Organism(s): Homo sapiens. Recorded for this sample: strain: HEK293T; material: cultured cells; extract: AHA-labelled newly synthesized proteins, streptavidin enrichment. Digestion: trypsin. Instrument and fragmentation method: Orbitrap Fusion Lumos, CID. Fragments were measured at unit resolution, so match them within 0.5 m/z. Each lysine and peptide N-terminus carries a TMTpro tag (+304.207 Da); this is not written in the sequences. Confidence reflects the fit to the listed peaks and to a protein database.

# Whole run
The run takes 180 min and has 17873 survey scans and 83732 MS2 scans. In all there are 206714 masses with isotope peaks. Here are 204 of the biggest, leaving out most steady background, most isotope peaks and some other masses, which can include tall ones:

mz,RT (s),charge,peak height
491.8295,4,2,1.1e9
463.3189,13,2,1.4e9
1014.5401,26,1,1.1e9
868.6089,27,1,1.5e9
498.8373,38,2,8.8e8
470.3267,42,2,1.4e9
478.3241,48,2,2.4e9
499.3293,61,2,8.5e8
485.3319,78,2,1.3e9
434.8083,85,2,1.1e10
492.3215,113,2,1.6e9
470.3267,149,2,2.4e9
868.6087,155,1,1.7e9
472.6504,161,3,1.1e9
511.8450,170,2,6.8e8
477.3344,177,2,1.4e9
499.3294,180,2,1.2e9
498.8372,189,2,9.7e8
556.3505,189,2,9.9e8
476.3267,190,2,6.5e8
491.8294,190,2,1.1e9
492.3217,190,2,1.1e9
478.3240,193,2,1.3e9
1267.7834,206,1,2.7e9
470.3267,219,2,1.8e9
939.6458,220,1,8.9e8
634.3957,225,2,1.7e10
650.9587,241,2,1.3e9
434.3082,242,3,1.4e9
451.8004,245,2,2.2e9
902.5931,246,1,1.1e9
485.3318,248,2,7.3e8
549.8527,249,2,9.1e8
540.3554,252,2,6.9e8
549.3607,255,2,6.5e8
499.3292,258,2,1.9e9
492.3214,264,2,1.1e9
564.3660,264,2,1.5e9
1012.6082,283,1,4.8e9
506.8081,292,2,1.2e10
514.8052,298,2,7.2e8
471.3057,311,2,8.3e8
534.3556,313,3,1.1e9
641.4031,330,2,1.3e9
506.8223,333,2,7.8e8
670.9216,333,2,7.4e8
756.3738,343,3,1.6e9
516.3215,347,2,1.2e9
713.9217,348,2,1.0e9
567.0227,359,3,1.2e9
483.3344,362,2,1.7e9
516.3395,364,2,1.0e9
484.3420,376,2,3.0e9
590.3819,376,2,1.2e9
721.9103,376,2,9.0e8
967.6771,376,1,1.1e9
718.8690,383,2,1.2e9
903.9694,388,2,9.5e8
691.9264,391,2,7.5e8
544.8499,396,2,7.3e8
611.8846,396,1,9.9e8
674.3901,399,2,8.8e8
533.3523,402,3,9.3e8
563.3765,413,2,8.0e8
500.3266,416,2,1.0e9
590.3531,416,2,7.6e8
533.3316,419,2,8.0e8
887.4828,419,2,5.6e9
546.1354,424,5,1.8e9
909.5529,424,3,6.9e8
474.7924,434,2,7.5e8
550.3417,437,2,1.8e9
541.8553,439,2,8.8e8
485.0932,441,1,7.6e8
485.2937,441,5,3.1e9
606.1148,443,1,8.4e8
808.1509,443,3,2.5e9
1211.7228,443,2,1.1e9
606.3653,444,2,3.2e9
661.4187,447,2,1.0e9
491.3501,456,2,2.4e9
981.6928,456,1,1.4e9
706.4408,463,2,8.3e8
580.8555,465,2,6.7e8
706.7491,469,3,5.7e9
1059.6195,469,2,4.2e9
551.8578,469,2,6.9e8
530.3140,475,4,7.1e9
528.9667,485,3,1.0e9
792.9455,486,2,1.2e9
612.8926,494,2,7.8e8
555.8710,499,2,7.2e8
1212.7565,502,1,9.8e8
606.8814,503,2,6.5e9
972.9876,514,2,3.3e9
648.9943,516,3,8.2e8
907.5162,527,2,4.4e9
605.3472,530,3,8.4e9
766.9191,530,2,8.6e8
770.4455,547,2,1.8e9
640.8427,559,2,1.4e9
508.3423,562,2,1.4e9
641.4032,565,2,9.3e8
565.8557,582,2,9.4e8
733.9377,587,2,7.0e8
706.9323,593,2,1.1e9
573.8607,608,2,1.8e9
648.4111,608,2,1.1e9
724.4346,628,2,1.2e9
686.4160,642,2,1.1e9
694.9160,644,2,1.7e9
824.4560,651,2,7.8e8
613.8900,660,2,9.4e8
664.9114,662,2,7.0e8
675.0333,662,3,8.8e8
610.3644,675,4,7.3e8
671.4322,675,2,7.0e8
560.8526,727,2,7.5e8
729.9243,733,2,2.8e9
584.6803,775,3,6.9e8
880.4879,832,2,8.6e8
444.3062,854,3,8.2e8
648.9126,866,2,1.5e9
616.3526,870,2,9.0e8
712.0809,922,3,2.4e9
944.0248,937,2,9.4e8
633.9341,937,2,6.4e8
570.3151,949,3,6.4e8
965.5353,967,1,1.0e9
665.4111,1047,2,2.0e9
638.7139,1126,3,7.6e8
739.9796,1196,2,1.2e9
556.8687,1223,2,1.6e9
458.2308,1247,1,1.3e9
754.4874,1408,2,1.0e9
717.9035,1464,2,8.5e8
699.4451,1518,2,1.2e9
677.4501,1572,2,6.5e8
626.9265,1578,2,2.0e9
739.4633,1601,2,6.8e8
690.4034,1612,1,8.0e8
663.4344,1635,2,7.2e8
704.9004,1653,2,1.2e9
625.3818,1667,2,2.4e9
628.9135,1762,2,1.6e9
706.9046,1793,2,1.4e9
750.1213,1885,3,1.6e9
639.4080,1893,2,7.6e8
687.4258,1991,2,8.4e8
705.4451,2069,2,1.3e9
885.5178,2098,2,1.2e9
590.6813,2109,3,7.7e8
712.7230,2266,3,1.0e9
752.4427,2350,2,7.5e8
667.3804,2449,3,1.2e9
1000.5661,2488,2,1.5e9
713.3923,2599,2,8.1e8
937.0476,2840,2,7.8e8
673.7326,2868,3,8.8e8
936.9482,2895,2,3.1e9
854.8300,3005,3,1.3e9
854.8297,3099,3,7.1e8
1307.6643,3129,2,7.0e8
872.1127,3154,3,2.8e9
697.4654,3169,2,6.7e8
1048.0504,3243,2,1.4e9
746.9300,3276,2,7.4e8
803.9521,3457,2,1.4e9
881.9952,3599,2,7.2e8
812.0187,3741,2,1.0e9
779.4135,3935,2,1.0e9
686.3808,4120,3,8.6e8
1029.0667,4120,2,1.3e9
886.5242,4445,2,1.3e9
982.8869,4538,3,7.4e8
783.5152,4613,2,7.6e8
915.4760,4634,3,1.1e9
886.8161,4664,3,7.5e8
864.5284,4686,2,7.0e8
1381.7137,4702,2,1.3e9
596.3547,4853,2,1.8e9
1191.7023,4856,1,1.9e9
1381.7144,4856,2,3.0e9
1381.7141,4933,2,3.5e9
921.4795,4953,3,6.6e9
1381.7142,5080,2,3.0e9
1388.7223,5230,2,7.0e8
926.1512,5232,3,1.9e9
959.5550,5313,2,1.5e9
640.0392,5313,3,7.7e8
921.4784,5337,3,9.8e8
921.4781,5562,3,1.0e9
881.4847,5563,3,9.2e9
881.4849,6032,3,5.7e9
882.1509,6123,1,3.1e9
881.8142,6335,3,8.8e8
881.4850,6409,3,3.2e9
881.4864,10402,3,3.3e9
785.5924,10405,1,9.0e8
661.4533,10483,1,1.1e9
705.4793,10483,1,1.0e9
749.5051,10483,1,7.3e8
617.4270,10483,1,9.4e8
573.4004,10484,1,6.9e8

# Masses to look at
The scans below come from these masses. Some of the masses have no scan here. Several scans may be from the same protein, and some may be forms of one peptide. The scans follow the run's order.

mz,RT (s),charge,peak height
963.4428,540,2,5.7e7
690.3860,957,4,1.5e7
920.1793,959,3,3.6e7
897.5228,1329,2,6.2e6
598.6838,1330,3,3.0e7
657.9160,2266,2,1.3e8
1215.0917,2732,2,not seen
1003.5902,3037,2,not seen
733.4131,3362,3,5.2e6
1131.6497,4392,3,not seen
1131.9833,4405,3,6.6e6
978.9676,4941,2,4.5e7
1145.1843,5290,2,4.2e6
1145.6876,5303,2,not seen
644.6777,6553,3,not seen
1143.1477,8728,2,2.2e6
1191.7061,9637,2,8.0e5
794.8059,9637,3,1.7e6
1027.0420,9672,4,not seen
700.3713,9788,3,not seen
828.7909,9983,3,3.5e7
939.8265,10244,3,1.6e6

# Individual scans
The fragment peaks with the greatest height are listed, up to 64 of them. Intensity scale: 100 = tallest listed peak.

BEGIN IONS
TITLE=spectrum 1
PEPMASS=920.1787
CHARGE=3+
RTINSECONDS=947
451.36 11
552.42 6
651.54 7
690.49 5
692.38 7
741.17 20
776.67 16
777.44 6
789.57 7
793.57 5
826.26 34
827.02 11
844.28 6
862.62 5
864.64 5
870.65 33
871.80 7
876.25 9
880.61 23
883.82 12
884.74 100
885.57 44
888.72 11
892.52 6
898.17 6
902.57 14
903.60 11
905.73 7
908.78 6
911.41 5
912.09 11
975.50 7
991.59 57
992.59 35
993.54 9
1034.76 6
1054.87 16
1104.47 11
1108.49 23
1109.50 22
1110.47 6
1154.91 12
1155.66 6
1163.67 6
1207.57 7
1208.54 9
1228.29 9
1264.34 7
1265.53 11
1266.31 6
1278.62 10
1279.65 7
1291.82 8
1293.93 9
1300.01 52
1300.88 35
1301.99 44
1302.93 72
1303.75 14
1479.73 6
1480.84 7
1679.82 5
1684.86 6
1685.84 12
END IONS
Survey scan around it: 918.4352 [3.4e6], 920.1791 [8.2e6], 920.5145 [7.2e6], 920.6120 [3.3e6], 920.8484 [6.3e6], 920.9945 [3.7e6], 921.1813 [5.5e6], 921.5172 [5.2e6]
ID: EEETSIDVAGKPNEVTK
Estimated confidence: 0.99
From: Monocarboxylate transporter 1 (SLC16A1, P53985)
Fragment assignments: 884.74 (b11^2), 991.59 (y6), 992.59 (y6 M+1), 826.26 (y10^2), 1108.49 (b7), 880.61 (b5), 741.17 (y8^2), 1054.87 (b14^2), 776.67 (y9^2), 883.82 (y11^2), 1154.91 (b16^2), 451.36 (y1), 1104.47 (b15^2), 1278.62 (b9), 1279.65 (b9 M+1), 975.50 (b6-H2O), 651.54 (y3), 692.38 (b3), 1207.57 (b8), 1480.84 (y8), 552.42 (y2), 793.57 (b4)

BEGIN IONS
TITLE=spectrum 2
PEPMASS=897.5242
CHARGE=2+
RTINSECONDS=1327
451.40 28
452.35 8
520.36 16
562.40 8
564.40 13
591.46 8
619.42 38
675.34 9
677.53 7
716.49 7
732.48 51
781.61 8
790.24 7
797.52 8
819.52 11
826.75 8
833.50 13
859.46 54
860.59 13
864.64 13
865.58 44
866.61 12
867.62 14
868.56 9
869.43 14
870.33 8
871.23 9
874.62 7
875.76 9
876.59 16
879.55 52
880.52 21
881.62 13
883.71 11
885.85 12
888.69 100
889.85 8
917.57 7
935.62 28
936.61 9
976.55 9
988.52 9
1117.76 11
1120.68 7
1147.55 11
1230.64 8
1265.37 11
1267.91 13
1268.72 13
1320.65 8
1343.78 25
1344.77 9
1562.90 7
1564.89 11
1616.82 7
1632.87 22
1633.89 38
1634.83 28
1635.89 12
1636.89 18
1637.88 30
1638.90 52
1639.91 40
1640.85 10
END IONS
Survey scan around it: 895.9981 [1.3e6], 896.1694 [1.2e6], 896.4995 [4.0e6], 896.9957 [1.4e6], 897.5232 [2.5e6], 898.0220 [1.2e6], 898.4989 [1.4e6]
ID: WRPDEEILK
Estimated confidence: 0.99
From: RNA-binding protein RO60 (RO60, P10155)
Fragment assignments: 888.69 (precursor-H2O^2), 859.46 (b4), 619.42 (a2), 451.40 (y1), 935.62 (y5), 1343.78 (b8), 564.40 (y2), 860.59 (b4 M+1), 1147.55 (y7), 1344.77 (b8 M+1), 988.52 (b5), 936.61 (y5 M+1), 1230.64 (b7), 452.35 (y1 M+1), 677.53 (y3), 716.49 (a3), 917.57 (y5-H2O)

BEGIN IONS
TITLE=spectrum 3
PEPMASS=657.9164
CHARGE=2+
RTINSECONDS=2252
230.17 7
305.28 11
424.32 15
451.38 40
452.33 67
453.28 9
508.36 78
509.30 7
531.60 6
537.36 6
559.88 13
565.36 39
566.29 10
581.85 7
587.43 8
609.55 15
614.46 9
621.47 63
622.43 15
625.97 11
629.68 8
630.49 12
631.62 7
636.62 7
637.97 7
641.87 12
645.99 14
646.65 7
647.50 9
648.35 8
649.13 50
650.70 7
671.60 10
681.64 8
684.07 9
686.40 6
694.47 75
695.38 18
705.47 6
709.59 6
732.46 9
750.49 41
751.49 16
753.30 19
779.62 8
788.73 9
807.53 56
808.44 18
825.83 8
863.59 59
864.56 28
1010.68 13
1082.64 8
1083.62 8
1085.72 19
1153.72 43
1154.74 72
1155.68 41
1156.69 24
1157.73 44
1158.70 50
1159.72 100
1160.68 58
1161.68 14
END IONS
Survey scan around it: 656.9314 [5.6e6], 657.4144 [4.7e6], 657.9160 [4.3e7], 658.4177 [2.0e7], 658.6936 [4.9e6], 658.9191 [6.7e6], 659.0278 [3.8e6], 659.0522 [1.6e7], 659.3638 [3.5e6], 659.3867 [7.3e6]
ID: not identified

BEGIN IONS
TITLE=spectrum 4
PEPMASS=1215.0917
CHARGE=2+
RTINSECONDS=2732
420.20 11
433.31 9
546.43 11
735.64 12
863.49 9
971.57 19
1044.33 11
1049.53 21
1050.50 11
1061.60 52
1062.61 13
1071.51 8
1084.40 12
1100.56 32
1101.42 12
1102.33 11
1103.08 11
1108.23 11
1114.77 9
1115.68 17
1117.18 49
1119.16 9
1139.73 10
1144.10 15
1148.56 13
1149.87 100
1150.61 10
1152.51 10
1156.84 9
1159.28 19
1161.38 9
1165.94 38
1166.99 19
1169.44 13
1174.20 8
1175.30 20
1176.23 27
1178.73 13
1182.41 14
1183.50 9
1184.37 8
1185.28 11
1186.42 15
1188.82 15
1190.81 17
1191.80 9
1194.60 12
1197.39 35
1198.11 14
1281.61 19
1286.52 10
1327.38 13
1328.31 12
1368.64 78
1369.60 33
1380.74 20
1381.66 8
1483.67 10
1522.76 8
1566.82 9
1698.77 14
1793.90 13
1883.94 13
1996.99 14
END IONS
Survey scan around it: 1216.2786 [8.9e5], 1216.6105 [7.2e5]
ID: QIANSQDGYVWQVTDMNR
Estimated confidence: 0.99
From: RNA-binding protein RO60 (RO60, P10155)
Fragment assignments: 1368.64 (y11), 1061.60 (b7), 1369.60 (y11 M+1), 1100.56 (b8-H2O), 1049.53 (y8), 1380.74 (b10), 1281.61 (b9), 1996.99 (y17), 1698.77 (y14), 1793.90 (b13), 1883.94 (y16), 1062.61 (b7 M+1), 1148.56 (y9), 1101.42 (b8-H2O M+1), 420.20 (y3), 546.43 (b2), 1050.50 (y8 M+1), 1483.67 (y12), 863.49 (y7), 1566.82 (b11), 433.31 (b1), 1381.66 (b10 M+1)

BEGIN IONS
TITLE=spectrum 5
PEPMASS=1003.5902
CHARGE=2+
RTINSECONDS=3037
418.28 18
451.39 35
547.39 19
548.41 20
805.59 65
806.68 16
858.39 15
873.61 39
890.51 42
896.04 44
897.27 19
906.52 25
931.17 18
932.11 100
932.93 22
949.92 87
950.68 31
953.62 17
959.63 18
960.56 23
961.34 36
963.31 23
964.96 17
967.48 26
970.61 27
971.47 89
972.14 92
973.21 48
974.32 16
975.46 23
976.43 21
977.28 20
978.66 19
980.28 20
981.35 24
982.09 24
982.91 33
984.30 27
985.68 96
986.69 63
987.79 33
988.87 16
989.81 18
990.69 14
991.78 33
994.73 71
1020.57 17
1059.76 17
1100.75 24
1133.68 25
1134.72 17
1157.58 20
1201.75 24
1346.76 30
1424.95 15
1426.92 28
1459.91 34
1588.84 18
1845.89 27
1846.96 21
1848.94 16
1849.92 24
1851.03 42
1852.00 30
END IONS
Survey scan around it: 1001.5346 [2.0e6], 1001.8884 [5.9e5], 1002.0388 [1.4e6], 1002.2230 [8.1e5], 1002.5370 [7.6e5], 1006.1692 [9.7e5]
ID: LELGGVINTPQEK
Estimated confidence: 0.99
From: BBSome complex member BBS7 (BBS7, Q8IWZ6)
Fragment assignments: 994.73 (precursor-H2O^2), 805.59 (y4), 873.61 (b6), 451.39 (y1), 1459.91 (y11), 1346.76 (y10), 1426.92 (b11), 906.52 (y5), 1133.68 (y7), 1100.75 (b8), 1201.75 (b9), 547.39 (b2), 418.28 (b1), 1588.84 (y12), 1134.72 (y7 M+1), 1020.57 (y6), 806.68 (y4 M+1)

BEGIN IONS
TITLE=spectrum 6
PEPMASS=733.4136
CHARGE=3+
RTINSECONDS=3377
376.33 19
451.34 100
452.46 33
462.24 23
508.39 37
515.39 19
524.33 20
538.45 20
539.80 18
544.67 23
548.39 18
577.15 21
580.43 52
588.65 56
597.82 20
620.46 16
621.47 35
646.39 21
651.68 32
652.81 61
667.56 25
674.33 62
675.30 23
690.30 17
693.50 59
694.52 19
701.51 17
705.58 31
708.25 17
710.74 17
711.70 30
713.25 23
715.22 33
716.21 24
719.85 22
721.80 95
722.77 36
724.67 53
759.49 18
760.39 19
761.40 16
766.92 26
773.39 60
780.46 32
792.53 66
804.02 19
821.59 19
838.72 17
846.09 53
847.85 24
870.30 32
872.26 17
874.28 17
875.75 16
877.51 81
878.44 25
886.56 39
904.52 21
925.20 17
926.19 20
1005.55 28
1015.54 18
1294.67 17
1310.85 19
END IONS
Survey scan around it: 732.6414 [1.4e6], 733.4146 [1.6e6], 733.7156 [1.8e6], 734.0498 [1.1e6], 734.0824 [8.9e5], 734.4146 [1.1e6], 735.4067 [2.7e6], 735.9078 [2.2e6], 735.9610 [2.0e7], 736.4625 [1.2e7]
ID: AQMTAALSTDPSVLGK
Estimated confidence: 0.90
From: Transcription factor HES-1 (HES1, Q14469)
Fragment assignments: 451.34 (y1), 846.09 (b14^2), 508.39 (y2), 621.47 (y3), 452.46 (y1 M+1), 780.46 (b13-H2O^2), 904.52 (y6), 376.33 (b1), 539.80 (b8^2), 1294.67 (b10)

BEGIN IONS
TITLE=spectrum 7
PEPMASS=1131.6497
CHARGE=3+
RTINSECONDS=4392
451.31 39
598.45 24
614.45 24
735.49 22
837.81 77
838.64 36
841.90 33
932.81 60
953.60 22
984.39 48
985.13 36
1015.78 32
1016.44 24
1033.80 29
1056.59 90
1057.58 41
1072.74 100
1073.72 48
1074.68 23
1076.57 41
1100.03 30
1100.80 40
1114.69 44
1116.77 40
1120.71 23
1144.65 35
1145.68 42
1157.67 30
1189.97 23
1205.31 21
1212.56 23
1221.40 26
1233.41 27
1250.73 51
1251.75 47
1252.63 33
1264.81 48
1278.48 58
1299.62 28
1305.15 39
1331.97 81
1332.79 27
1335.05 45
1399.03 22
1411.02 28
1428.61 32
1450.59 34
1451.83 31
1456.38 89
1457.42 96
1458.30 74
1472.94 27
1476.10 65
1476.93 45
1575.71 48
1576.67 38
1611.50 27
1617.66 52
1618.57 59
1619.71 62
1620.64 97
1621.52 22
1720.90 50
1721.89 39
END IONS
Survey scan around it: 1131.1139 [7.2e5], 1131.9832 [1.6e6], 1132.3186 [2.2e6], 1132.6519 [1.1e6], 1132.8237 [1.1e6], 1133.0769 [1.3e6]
ID: GLVNLQSGAPKPEENPSLNIQFK
Estimated confidence: 0.90
From: AP-3 complex subunit mu-1 (AP3M1, Q9Y2T2)
Fragment assignments: 837.81 (b11^2), 1250.73 (y8), 1251.75 (y8 M+1), 1076.57 (y13^2), 451.31 (y1), 1144.65 (b9), 598.45 (y2), 1016.44 (b7), 1120.71 (b16^2), 953.60 (y5)

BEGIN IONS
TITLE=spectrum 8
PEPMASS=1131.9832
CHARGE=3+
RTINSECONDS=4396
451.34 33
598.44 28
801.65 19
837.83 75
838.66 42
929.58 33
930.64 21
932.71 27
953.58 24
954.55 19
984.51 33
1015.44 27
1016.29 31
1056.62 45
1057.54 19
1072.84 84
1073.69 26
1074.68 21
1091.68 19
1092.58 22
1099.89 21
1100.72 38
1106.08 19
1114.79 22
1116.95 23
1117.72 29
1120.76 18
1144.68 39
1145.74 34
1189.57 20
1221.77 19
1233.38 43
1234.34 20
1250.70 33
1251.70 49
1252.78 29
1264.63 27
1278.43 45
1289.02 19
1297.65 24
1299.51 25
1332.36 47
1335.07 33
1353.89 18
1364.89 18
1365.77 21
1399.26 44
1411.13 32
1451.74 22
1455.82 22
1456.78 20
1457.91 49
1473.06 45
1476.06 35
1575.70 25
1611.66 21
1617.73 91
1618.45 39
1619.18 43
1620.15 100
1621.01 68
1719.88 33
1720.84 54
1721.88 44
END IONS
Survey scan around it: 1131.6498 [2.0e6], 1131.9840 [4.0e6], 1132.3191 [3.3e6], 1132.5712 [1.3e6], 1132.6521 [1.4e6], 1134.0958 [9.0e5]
ID: GLVNLQSGAPKPEENPSLN[+0.9840]IQFK
Estimated confidence: 0.45
Lower-ranked matches: GLVNLQSGAPKPEEN[+0.9840]PSLNIQFK (0.35); GLVNLQSGAPKPEENPSLNIQ[+0.9840]FK (0.05)
Localization is not certain.
From: AP-3 complex subunit mu-1 (AP3M1, Q9Y2T2)
Fragment assignments (first sequence): 837.83 (b11^2), 1720.84 (y12), 1251.70 (y8), 1278.43 (b19^2), 1721.88 (y12 M+1), 1399.26 (b21^2), 1233.38 (y17^2), 1144.68 (b9), 1145.74 (b9 M+1), 451.34 (y1), 1335.07 (b20^2), 929.58 (b6), 1411.13 (y20^2), 1252.78 (y8 M+1), 598.44 (y2), 1015.44 (b14^2), 1297.65 (y18^2), 1365.77 (y9), 930.64 (b6 M+1), 1189.57 (y16^2), 801.65 (b5), 1120.76 (b16^2), 1353.89 (y19^2)

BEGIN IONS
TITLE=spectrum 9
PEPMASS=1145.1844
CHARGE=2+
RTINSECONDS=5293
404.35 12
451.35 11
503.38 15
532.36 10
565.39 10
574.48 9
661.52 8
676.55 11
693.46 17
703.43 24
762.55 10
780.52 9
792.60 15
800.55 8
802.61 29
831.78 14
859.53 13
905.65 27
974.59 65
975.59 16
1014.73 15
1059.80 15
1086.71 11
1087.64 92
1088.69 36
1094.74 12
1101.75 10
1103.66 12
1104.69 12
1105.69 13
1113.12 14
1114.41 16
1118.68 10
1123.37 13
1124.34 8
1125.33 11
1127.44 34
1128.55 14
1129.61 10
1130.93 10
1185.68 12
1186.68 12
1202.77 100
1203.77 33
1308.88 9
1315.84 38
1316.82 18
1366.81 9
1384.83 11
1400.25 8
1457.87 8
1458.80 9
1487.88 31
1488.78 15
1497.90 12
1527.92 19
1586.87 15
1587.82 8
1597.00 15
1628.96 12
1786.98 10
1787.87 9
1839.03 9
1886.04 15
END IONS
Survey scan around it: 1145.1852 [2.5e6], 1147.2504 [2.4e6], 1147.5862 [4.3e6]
ID: VVAEVGDIPTVLVQNK
Estimated confidence: 0.99
From: Ras-related protein Rab-23 (RAB23, Q9ULC3)
Fragment assignments: 1202.77 (y8), 1087.64 (b8), 974.59 (b7), 1315.84 (y9), 1088.69 (b8 M+1), 1203.77 (y8 M+1), 1487.88 (y11), 802.61 (b5), 905.65 (y5), 703.43 (b4), 1316.82 (y9 M+1), 693.46 (y3), 975.59 (b7 M+1), 1488.78 (y11 M+1), 1586.87 (y12), 503.38 (b2), 1597.00 (b13), 792.60 (y4), 1886.04 (y15), 859.53 (b6), 1105.69 (y7), 1497.90 (b12), 404.35 (b1), 1384.83 (b11), 451.35 (y1), 565.39 (y2), 1786.98 (y14), 1366.81 (b11-H2O), 1787.87 (y14 M+1), 1839.03 (b15), 574.48 (b3), 1587.82 (y12 M+1)

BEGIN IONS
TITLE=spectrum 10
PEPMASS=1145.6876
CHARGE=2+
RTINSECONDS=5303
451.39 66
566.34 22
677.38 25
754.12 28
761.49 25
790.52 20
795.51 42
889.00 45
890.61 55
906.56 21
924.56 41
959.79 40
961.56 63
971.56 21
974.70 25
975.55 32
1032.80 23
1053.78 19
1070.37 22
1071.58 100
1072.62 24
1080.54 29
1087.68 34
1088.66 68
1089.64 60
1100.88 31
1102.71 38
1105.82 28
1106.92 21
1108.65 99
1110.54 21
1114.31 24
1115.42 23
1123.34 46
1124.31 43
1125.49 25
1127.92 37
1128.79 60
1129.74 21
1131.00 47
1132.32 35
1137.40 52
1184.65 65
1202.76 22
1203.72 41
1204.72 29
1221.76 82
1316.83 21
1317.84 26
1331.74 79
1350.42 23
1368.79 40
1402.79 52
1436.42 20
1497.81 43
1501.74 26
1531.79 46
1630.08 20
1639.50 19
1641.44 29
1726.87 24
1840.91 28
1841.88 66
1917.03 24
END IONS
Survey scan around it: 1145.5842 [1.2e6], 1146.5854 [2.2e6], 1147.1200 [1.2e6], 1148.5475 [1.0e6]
ID: VVAEVGDIPTVLVQN[+0.9840]K
Estimated confidence: 0.35
Lower-ranked matches: TQGLRDIPSLVVAGQK (0.15)
From: Ras-related protein Rab-23 (RAB23, Q9ULC3), if the peptide is right
Fragment assignments (first sequence): 451.39 (y1), 1184.65 (b9), 1497.81 (b12), 1203.72 (y8), 1087.68 (b8), 1204.72 (y8 M+1), 974.70 (b7), 677.38 (y3-NH3), 566.34 (y2), 1316.83 (y9), 906.56 (y5)

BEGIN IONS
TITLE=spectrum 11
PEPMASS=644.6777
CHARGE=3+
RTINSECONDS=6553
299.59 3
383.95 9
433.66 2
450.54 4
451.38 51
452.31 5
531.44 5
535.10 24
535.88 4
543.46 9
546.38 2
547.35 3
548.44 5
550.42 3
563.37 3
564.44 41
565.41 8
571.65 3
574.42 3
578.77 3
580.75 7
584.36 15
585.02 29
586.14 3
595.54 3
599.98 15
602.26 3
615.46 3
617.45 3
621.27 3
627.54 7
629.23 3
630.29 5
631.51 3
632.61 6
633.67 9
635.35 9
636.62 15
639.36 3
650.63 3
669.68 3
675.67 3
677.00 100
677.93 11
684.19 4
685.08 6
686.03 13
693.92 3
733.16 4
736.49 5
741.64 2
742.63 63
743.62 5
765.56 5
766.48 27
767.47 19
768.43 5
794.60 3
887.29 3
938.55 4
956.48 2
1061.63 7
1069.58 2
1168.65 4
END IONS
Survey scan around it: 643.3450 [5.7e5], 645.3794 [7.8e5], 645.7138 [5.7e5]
ID: M[+15.9949]LEEDMEVAIK
Estimated confidence: 0.95
From: Ras-related protein Rab-23 (RAB23, Q9ULC3)
Fragment assignments: 451.38 (y1), 564.44 (y2), 535.10 (b6^2), 599.98 (b7^2), 635.35 (y3), 938.55 (b5), 617.45 (y3-H2O), 1069.58 (b6)

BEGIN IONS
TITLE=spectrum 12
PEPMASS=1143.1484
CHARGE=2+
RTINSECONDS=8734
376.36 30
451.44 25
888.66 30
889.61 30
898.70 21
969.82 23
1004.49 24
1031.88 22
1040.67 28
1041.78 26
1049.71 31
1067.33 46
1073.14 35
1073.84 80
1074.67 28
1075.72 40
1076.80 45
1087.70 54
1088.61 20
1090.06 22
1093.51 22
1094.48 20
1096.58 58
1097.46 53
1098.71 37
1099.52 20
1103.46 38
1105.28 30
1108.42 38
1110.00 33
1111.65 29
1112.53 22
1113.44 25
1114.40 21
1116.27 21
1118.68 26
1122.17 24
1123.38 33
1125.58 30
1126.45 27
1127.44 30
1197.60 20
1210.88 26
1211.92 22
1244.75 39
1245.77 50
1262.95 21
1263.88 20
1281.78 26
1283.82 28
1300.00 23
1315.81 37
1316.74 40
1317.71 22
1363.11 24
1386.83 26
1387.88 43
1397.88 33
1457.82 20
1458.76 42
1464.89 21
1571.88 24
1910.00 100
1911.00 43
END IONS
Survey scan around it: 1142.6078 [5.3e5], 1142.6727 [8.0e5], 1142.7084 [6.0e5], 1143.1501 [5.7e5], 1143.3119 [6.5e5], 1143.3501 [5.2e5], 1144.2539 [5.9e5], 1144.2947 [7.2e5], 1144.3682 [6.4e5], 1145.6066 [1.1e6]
ID: APGALLAAAGLADAATEIVER isolated at M+1
Estimated confidence: 0.90
From: Vacuolar protein sorting-associated protein 51 homolog (VPS51, Q9UID3)
Fragment assignments: 1244.75 (y12), 1315.81 (y13), 376.36 (b1), 888.66 (y8), 1040.67 (b9), 1386.83 (y14), 1210.88 (b11), 1281.78 (b12), 969.82 (b8), 1211.92 (b11 M+1), 898.70 (b7), 1457.82 (y15)

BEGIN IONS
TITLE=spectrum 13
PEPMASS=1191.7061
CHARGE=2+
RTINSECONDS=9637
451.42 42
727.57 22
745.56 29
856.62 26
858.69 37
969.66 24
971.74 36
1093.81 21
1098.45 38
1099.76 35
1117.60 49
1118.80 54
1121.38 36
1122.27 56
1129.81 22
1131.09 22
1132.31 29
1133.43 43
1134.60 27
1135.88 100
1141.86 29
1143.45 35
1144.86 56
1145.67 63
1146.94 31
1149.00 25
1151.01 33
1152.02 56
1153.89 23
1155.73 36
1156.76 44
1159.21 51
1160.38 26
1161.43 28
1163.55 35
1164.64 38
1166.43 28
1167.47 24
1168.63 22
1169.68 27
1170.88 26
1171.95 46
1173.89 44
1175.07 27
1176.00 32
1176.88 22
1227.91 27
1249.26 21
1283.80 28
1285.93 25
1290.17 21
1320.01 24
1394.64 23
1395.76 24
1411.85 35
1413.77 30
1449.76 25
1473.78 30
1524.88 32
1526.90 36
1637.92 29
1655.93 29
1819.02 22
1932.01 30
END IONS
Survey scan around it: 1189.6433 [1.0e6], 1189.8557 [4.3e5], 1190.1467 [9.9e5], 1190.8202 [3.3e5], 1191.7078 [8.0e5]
ID: GGVQVLLQQWIEYIK
Estimated confidence: 0.99
From: Cullin-4B (CUL4B, Q13620)
Fragment assignments: 451.42 (y1), 858.69 (b6), 1526.90 (b11), 971.74 (b7), 1155.73 (y6), 1099.76 (b8), 1411.85 (y8), 1524.88 (y9), 1413.77 (b10), 1655.93 (b12), 1637.92 (y10 or b12-H2O), 745.56 (b5), 1283.80 (y7), 1227.91 (b9), 856.62 (y4), 969.66 (y5), 727.57 (y3), 1819.02 (b13)

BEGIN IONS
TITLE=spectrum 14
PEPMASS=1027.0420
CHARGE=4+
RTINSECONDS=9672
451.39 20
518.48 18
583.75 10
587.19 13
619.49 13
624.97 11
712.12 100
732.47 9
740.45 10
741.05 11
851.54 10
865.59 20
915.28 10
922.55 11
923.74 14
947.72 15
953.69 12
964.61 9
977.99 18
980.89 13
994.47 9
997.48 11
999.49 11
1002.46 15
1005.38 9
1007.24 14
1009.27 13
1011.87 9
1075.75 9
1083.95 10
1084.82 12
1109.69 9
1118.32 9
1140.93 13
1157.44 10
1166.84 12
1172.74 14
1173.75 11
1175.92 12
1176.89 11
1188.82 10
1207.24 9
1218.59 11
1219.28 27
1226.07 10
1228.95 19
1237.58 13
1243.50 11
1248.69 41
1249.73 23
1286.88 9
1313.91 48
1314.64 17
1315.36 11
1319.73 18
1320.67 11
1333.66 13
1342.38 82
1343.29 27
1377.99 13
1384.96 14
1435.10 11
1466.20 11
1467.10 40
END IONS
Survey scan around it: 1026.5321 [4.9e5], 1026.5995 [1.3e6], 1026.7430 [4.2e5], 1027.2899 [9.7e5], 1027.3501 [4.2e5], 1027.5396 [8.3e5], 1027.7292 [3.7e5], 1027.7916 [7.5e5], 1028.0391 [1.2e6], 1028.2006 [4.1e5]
ID: FTGAGILAMANAGPDTNGSQFFVTLAPTQWLDGK
Estimated confidence: 0.90
From: Peptidyl-prolyl cis-trans isomerase-like 1 (PPIL1, Q9Y3C6)
Fragment assignments: 712.12 (b12^2), 1342.38 (y22^2), 1313.91 (y21^2), 1248.69 (y8), 1249.73 (y8 M+1), 451.39 (y1), 1319.73 (y9), 1237.58 (b10 or b22^2), 1377.99 (y23^2), 1166.84 (b9), 922.55 (y5), 1320.67 (y9 M+1), 624.97 (y8^2), 1435.10 (y24^2), 1157.44 (y18^2), 851.54 (b6), 1286.88 (b23^2), 964.61 (b7)

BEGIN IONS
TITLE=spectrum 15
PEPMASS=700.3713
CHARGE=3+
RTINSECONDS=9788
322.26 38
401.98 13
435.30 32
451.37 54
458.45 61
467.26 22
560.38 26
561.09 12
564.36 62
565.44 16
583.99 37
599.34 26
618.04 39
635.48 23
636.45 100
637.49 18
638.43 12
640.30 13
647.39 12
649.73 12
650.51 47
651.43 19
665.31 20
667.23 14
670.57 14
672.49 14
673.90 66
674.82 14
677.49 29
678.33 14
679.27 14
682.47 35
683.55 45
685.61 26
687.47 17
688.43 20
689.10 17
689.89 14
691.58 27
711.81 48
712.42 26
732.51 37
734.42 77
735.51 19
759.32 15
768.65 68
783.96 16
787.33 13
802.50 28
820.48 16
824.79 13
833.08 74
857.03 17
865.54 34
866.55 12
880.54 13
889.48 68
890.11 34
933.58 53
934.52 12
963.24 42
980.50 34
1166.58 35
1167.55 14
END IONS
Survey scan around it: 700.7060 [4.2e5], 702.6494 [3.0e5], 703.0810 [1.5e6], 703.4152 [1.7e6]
ID: SMLPSIWDMGLELFR
Estimated confidence: 0.99
From: Cullin-4B (CUL4B, Q13620)
Fragment assignments: 636.45 (b3), 734.42 (y6), 833.08 (b12^2), 768.65 (b11^2), 889.48 (b13^2), 564.36 (y4), 933.58 (b6), 711.81 (b10^2), 683.55 (b9^2), 963.24 (b14^2), 618.04 (b8^2), 322.26 (y2), 732.51 (y12^2), 583.99 (y9^2), 1166.58 (y9), 865.54 (y7), 980.50 (y8), 435.30 (y3), 677.49 (y5), 802.50 (b5-H2O), 560.38 (b7^2), 735.51 (y6 M+1), 637.49 (b3 M+1), 565.44 (y4 M+1), 820.48 (b5), 1167.55 (y9 M+1), 678.33 (y5 M+1), 880.54 (b13-H2O^2), 640.30 (y10^2), 934.52 (b6 M+1), 866.55 (y7 M+1)

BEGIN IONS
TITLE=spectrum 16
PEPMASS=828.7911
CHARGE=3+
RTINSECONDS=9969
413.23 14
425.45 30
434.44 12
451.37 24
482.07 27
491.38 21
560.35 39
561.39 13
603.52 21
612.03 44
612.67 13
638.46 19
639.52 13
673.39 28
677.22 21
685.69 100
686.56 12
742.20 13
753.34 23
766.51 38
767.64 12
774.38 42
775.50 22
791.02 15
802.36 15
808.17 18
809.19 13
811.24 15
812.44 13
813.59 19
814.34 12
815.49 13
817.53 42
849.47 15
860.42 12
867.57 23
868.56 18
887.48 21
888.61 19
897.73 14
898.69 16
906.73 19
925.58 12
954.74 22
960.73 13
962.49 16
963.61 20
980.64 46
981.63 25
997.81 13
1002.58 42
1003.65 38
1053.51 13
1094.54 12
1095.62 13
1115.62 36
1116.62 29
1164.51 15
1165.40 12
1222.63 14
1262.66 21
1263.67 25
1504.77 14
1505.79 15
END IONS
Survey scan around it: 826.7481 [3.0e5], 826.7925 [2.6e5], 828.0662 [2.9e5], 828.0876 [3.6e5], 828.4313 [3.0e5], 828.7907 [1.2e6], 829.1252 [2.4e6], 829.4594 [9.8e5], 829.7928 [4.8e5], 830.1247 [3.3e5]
ID: SVFQTINQFLDLTLFTHR
Estimated confidence: 0.99
From: Monocarboxylate transporter 1 (SLC16A1, P53985)
Fragment assignments: 685.69 (b9^2), 980.64 (b6), 612.03 (b8^2), 774.38 (y6), 1002.58 (y8), 560.35 (y4), 766.51 (b4), 1115.62 (y9), 1116.62 (y9 M+1), 673.39 (y5), 981.63 (b6 M+1), 867.57 (b5), 775.50 (y6 M+1), 491.38 (b2), 1262.66 (y10), 887.48 (y7), 638.46 (b3), 906.73 (b13^2), 849.47 (b5-H2O), 1505.79 (y12 M+1), 897.73 (b13-H2O^2), 413.23 (y3), 1222.63 (b8), 1504.77 (y12), 742.20 (b10^2), 997.81 (y16^2), 561.39 (y4 M+1), 767.64 (b4 M+1), 1094.54 (b7)

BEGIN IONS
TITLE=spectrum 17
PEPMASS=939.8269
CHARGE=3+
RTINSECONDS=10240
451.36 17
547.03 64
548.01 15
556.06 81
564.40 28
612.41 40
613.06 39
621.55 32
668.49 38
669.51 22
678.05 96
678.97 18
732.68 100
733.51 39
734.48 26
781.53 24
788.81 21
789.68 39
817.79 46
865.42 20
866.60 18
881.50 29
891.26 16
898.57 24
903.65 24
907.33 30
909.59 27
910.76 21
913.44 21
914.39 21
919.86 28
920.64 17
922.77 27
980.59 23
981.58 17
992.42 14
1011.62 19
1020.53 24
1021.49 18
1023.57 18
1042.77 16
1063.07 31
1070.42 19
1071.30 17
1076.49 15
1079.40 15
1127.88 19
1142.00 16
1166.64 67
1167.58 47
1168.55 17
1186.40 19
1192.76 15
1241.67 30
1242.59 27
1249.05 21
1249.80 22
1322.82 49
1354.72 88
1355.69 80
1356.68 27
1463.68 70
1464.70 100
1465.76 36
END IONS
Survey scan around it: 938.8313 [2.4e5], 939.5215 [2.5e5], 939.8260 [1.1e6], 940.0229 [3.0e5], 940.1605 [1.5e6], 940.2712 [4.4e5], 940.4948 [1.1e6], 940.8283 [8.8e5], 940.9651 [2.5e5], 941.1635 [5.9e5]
Against scan 15, this peptide measures about 718.37 Da heavier. Shared peaks include that scan's y4, y6, y7, y8, y9 and y12^2. Moved by the same mass, divided by the ion's charge: that scan's b3 to 1354.72 (b9 here), b7^2 to 919.86 (b13^2 here), b9^2 to 1042.77 (b15^2 here), b11^2 to 1127.88 (b17^2 here).
ID: TYVLQNSMLPSIWDMGLELFR
Estimated confidence: 0.99
From: Cullin-4B (CUL4B, Q13620)
Fragment assignments: 732.68 (y12^2), 1354.72 (b9), 1355.69 (b9 M+1), 1463.68 (y12), 1166.64 (y9), 1167.58 (y9 M+1), 668.49 (b3), 1241.67 (b8), 919.86 (b13^2), 564.40 (y4), 1242.59 (b8 M+1), 909.59 (b5), 734.48 (y6), 781.53 (b4), 980.59 (y8), 788.81 (y13^2), 865.42 (y7), 1127.88 (b17^2), 1023.57 (b6), 981.58 (y8 M+1), 1042.77 (b15^2)

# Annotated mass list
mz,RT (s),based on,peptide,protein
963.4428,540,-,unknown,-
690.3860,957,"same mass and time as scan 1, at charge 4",EEETSIDVAGKPNEVTK,SLC16A1
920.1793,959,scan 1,EEETSIDVAGKPNEVTK,SLC16A1
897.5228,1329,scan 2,WRPDEEILK,RO60
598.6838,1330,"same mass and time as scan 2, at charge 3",WRPDEEILK,RO60
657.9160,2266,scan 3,unknown,-
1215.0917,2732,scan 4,QIANSQDGYVWQVTDMNR,RO60
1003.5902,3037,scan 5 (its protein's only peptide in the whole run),LELGGVINTPQEK,BBS7 (rests on one peptide)
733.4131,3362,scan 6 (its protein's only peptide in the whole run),AQMTAALSTDPSVLGK,HES1 (rests on one peptide)
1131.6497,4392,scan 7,GLVNLQSGAPKPEENPSLNIQFK,AP3M1
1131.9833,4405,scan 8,GLVNLQSGAPKPEENPSLN[+0.9840]IQFK (site uncertain),AP3M1
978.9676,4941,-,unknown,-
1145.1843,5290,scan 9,VVAEVGDIPTVLVQNK,RAB23
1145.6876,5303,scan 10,VVAEVGDIPTVLVQN[+0.9840]K (only a guess),"RAB23, if the peptide is right"
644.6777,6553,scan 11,M[+15.9949]LEEDMEVAIK,RAB23
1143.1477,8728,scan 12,APGALLAAAGLADAATEIVER isolated at M+1,VPS51
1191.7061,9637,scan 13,GGVQVLLQQWIEYIK,CUL4B
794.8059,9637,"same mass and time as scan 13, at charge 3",GGVQVLLQQWIEYIK,CUL4B
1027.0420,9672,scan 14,FTGAGILAMANAGPDTNGSQFFVTLAPTQWLDGK,PPIL1
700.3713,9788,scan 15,SMLPSIWDMGLELFR,CUL4B
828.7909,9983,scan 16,SVFQTINQFLDLTLFTHR,SLC16A1
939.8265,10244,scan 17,TYVLQNSMLPSIWDMGLELFR,CUL4B

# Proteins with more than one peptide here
- Scans 1 and 16: 2 peptides of Monocarboxylate transporter 1 (SLC16A1, P53985). These scans cover residues 244-261 and 463-479 of its 500 residues.
- Scans 2 and 4: 2 peptides of RNA-binding protein RO60 (RO60, P10155). These scans cover residues 15-32 and 343-351 of its 538 residues.
- Scans 9 and 11: 2 peptides of Ras-related protein Rab-23 (RAB23, Q9ULC3). These scans cover residues 1-11 and 107-122 of its 237 residues. Scan 10 may belong here too.
- Scans 13, 15 and 17: 3 peptides of Cullin-4B (CUL4B, Q13620). These scans cover residues 313-333 and 485-499 of its 913 residues.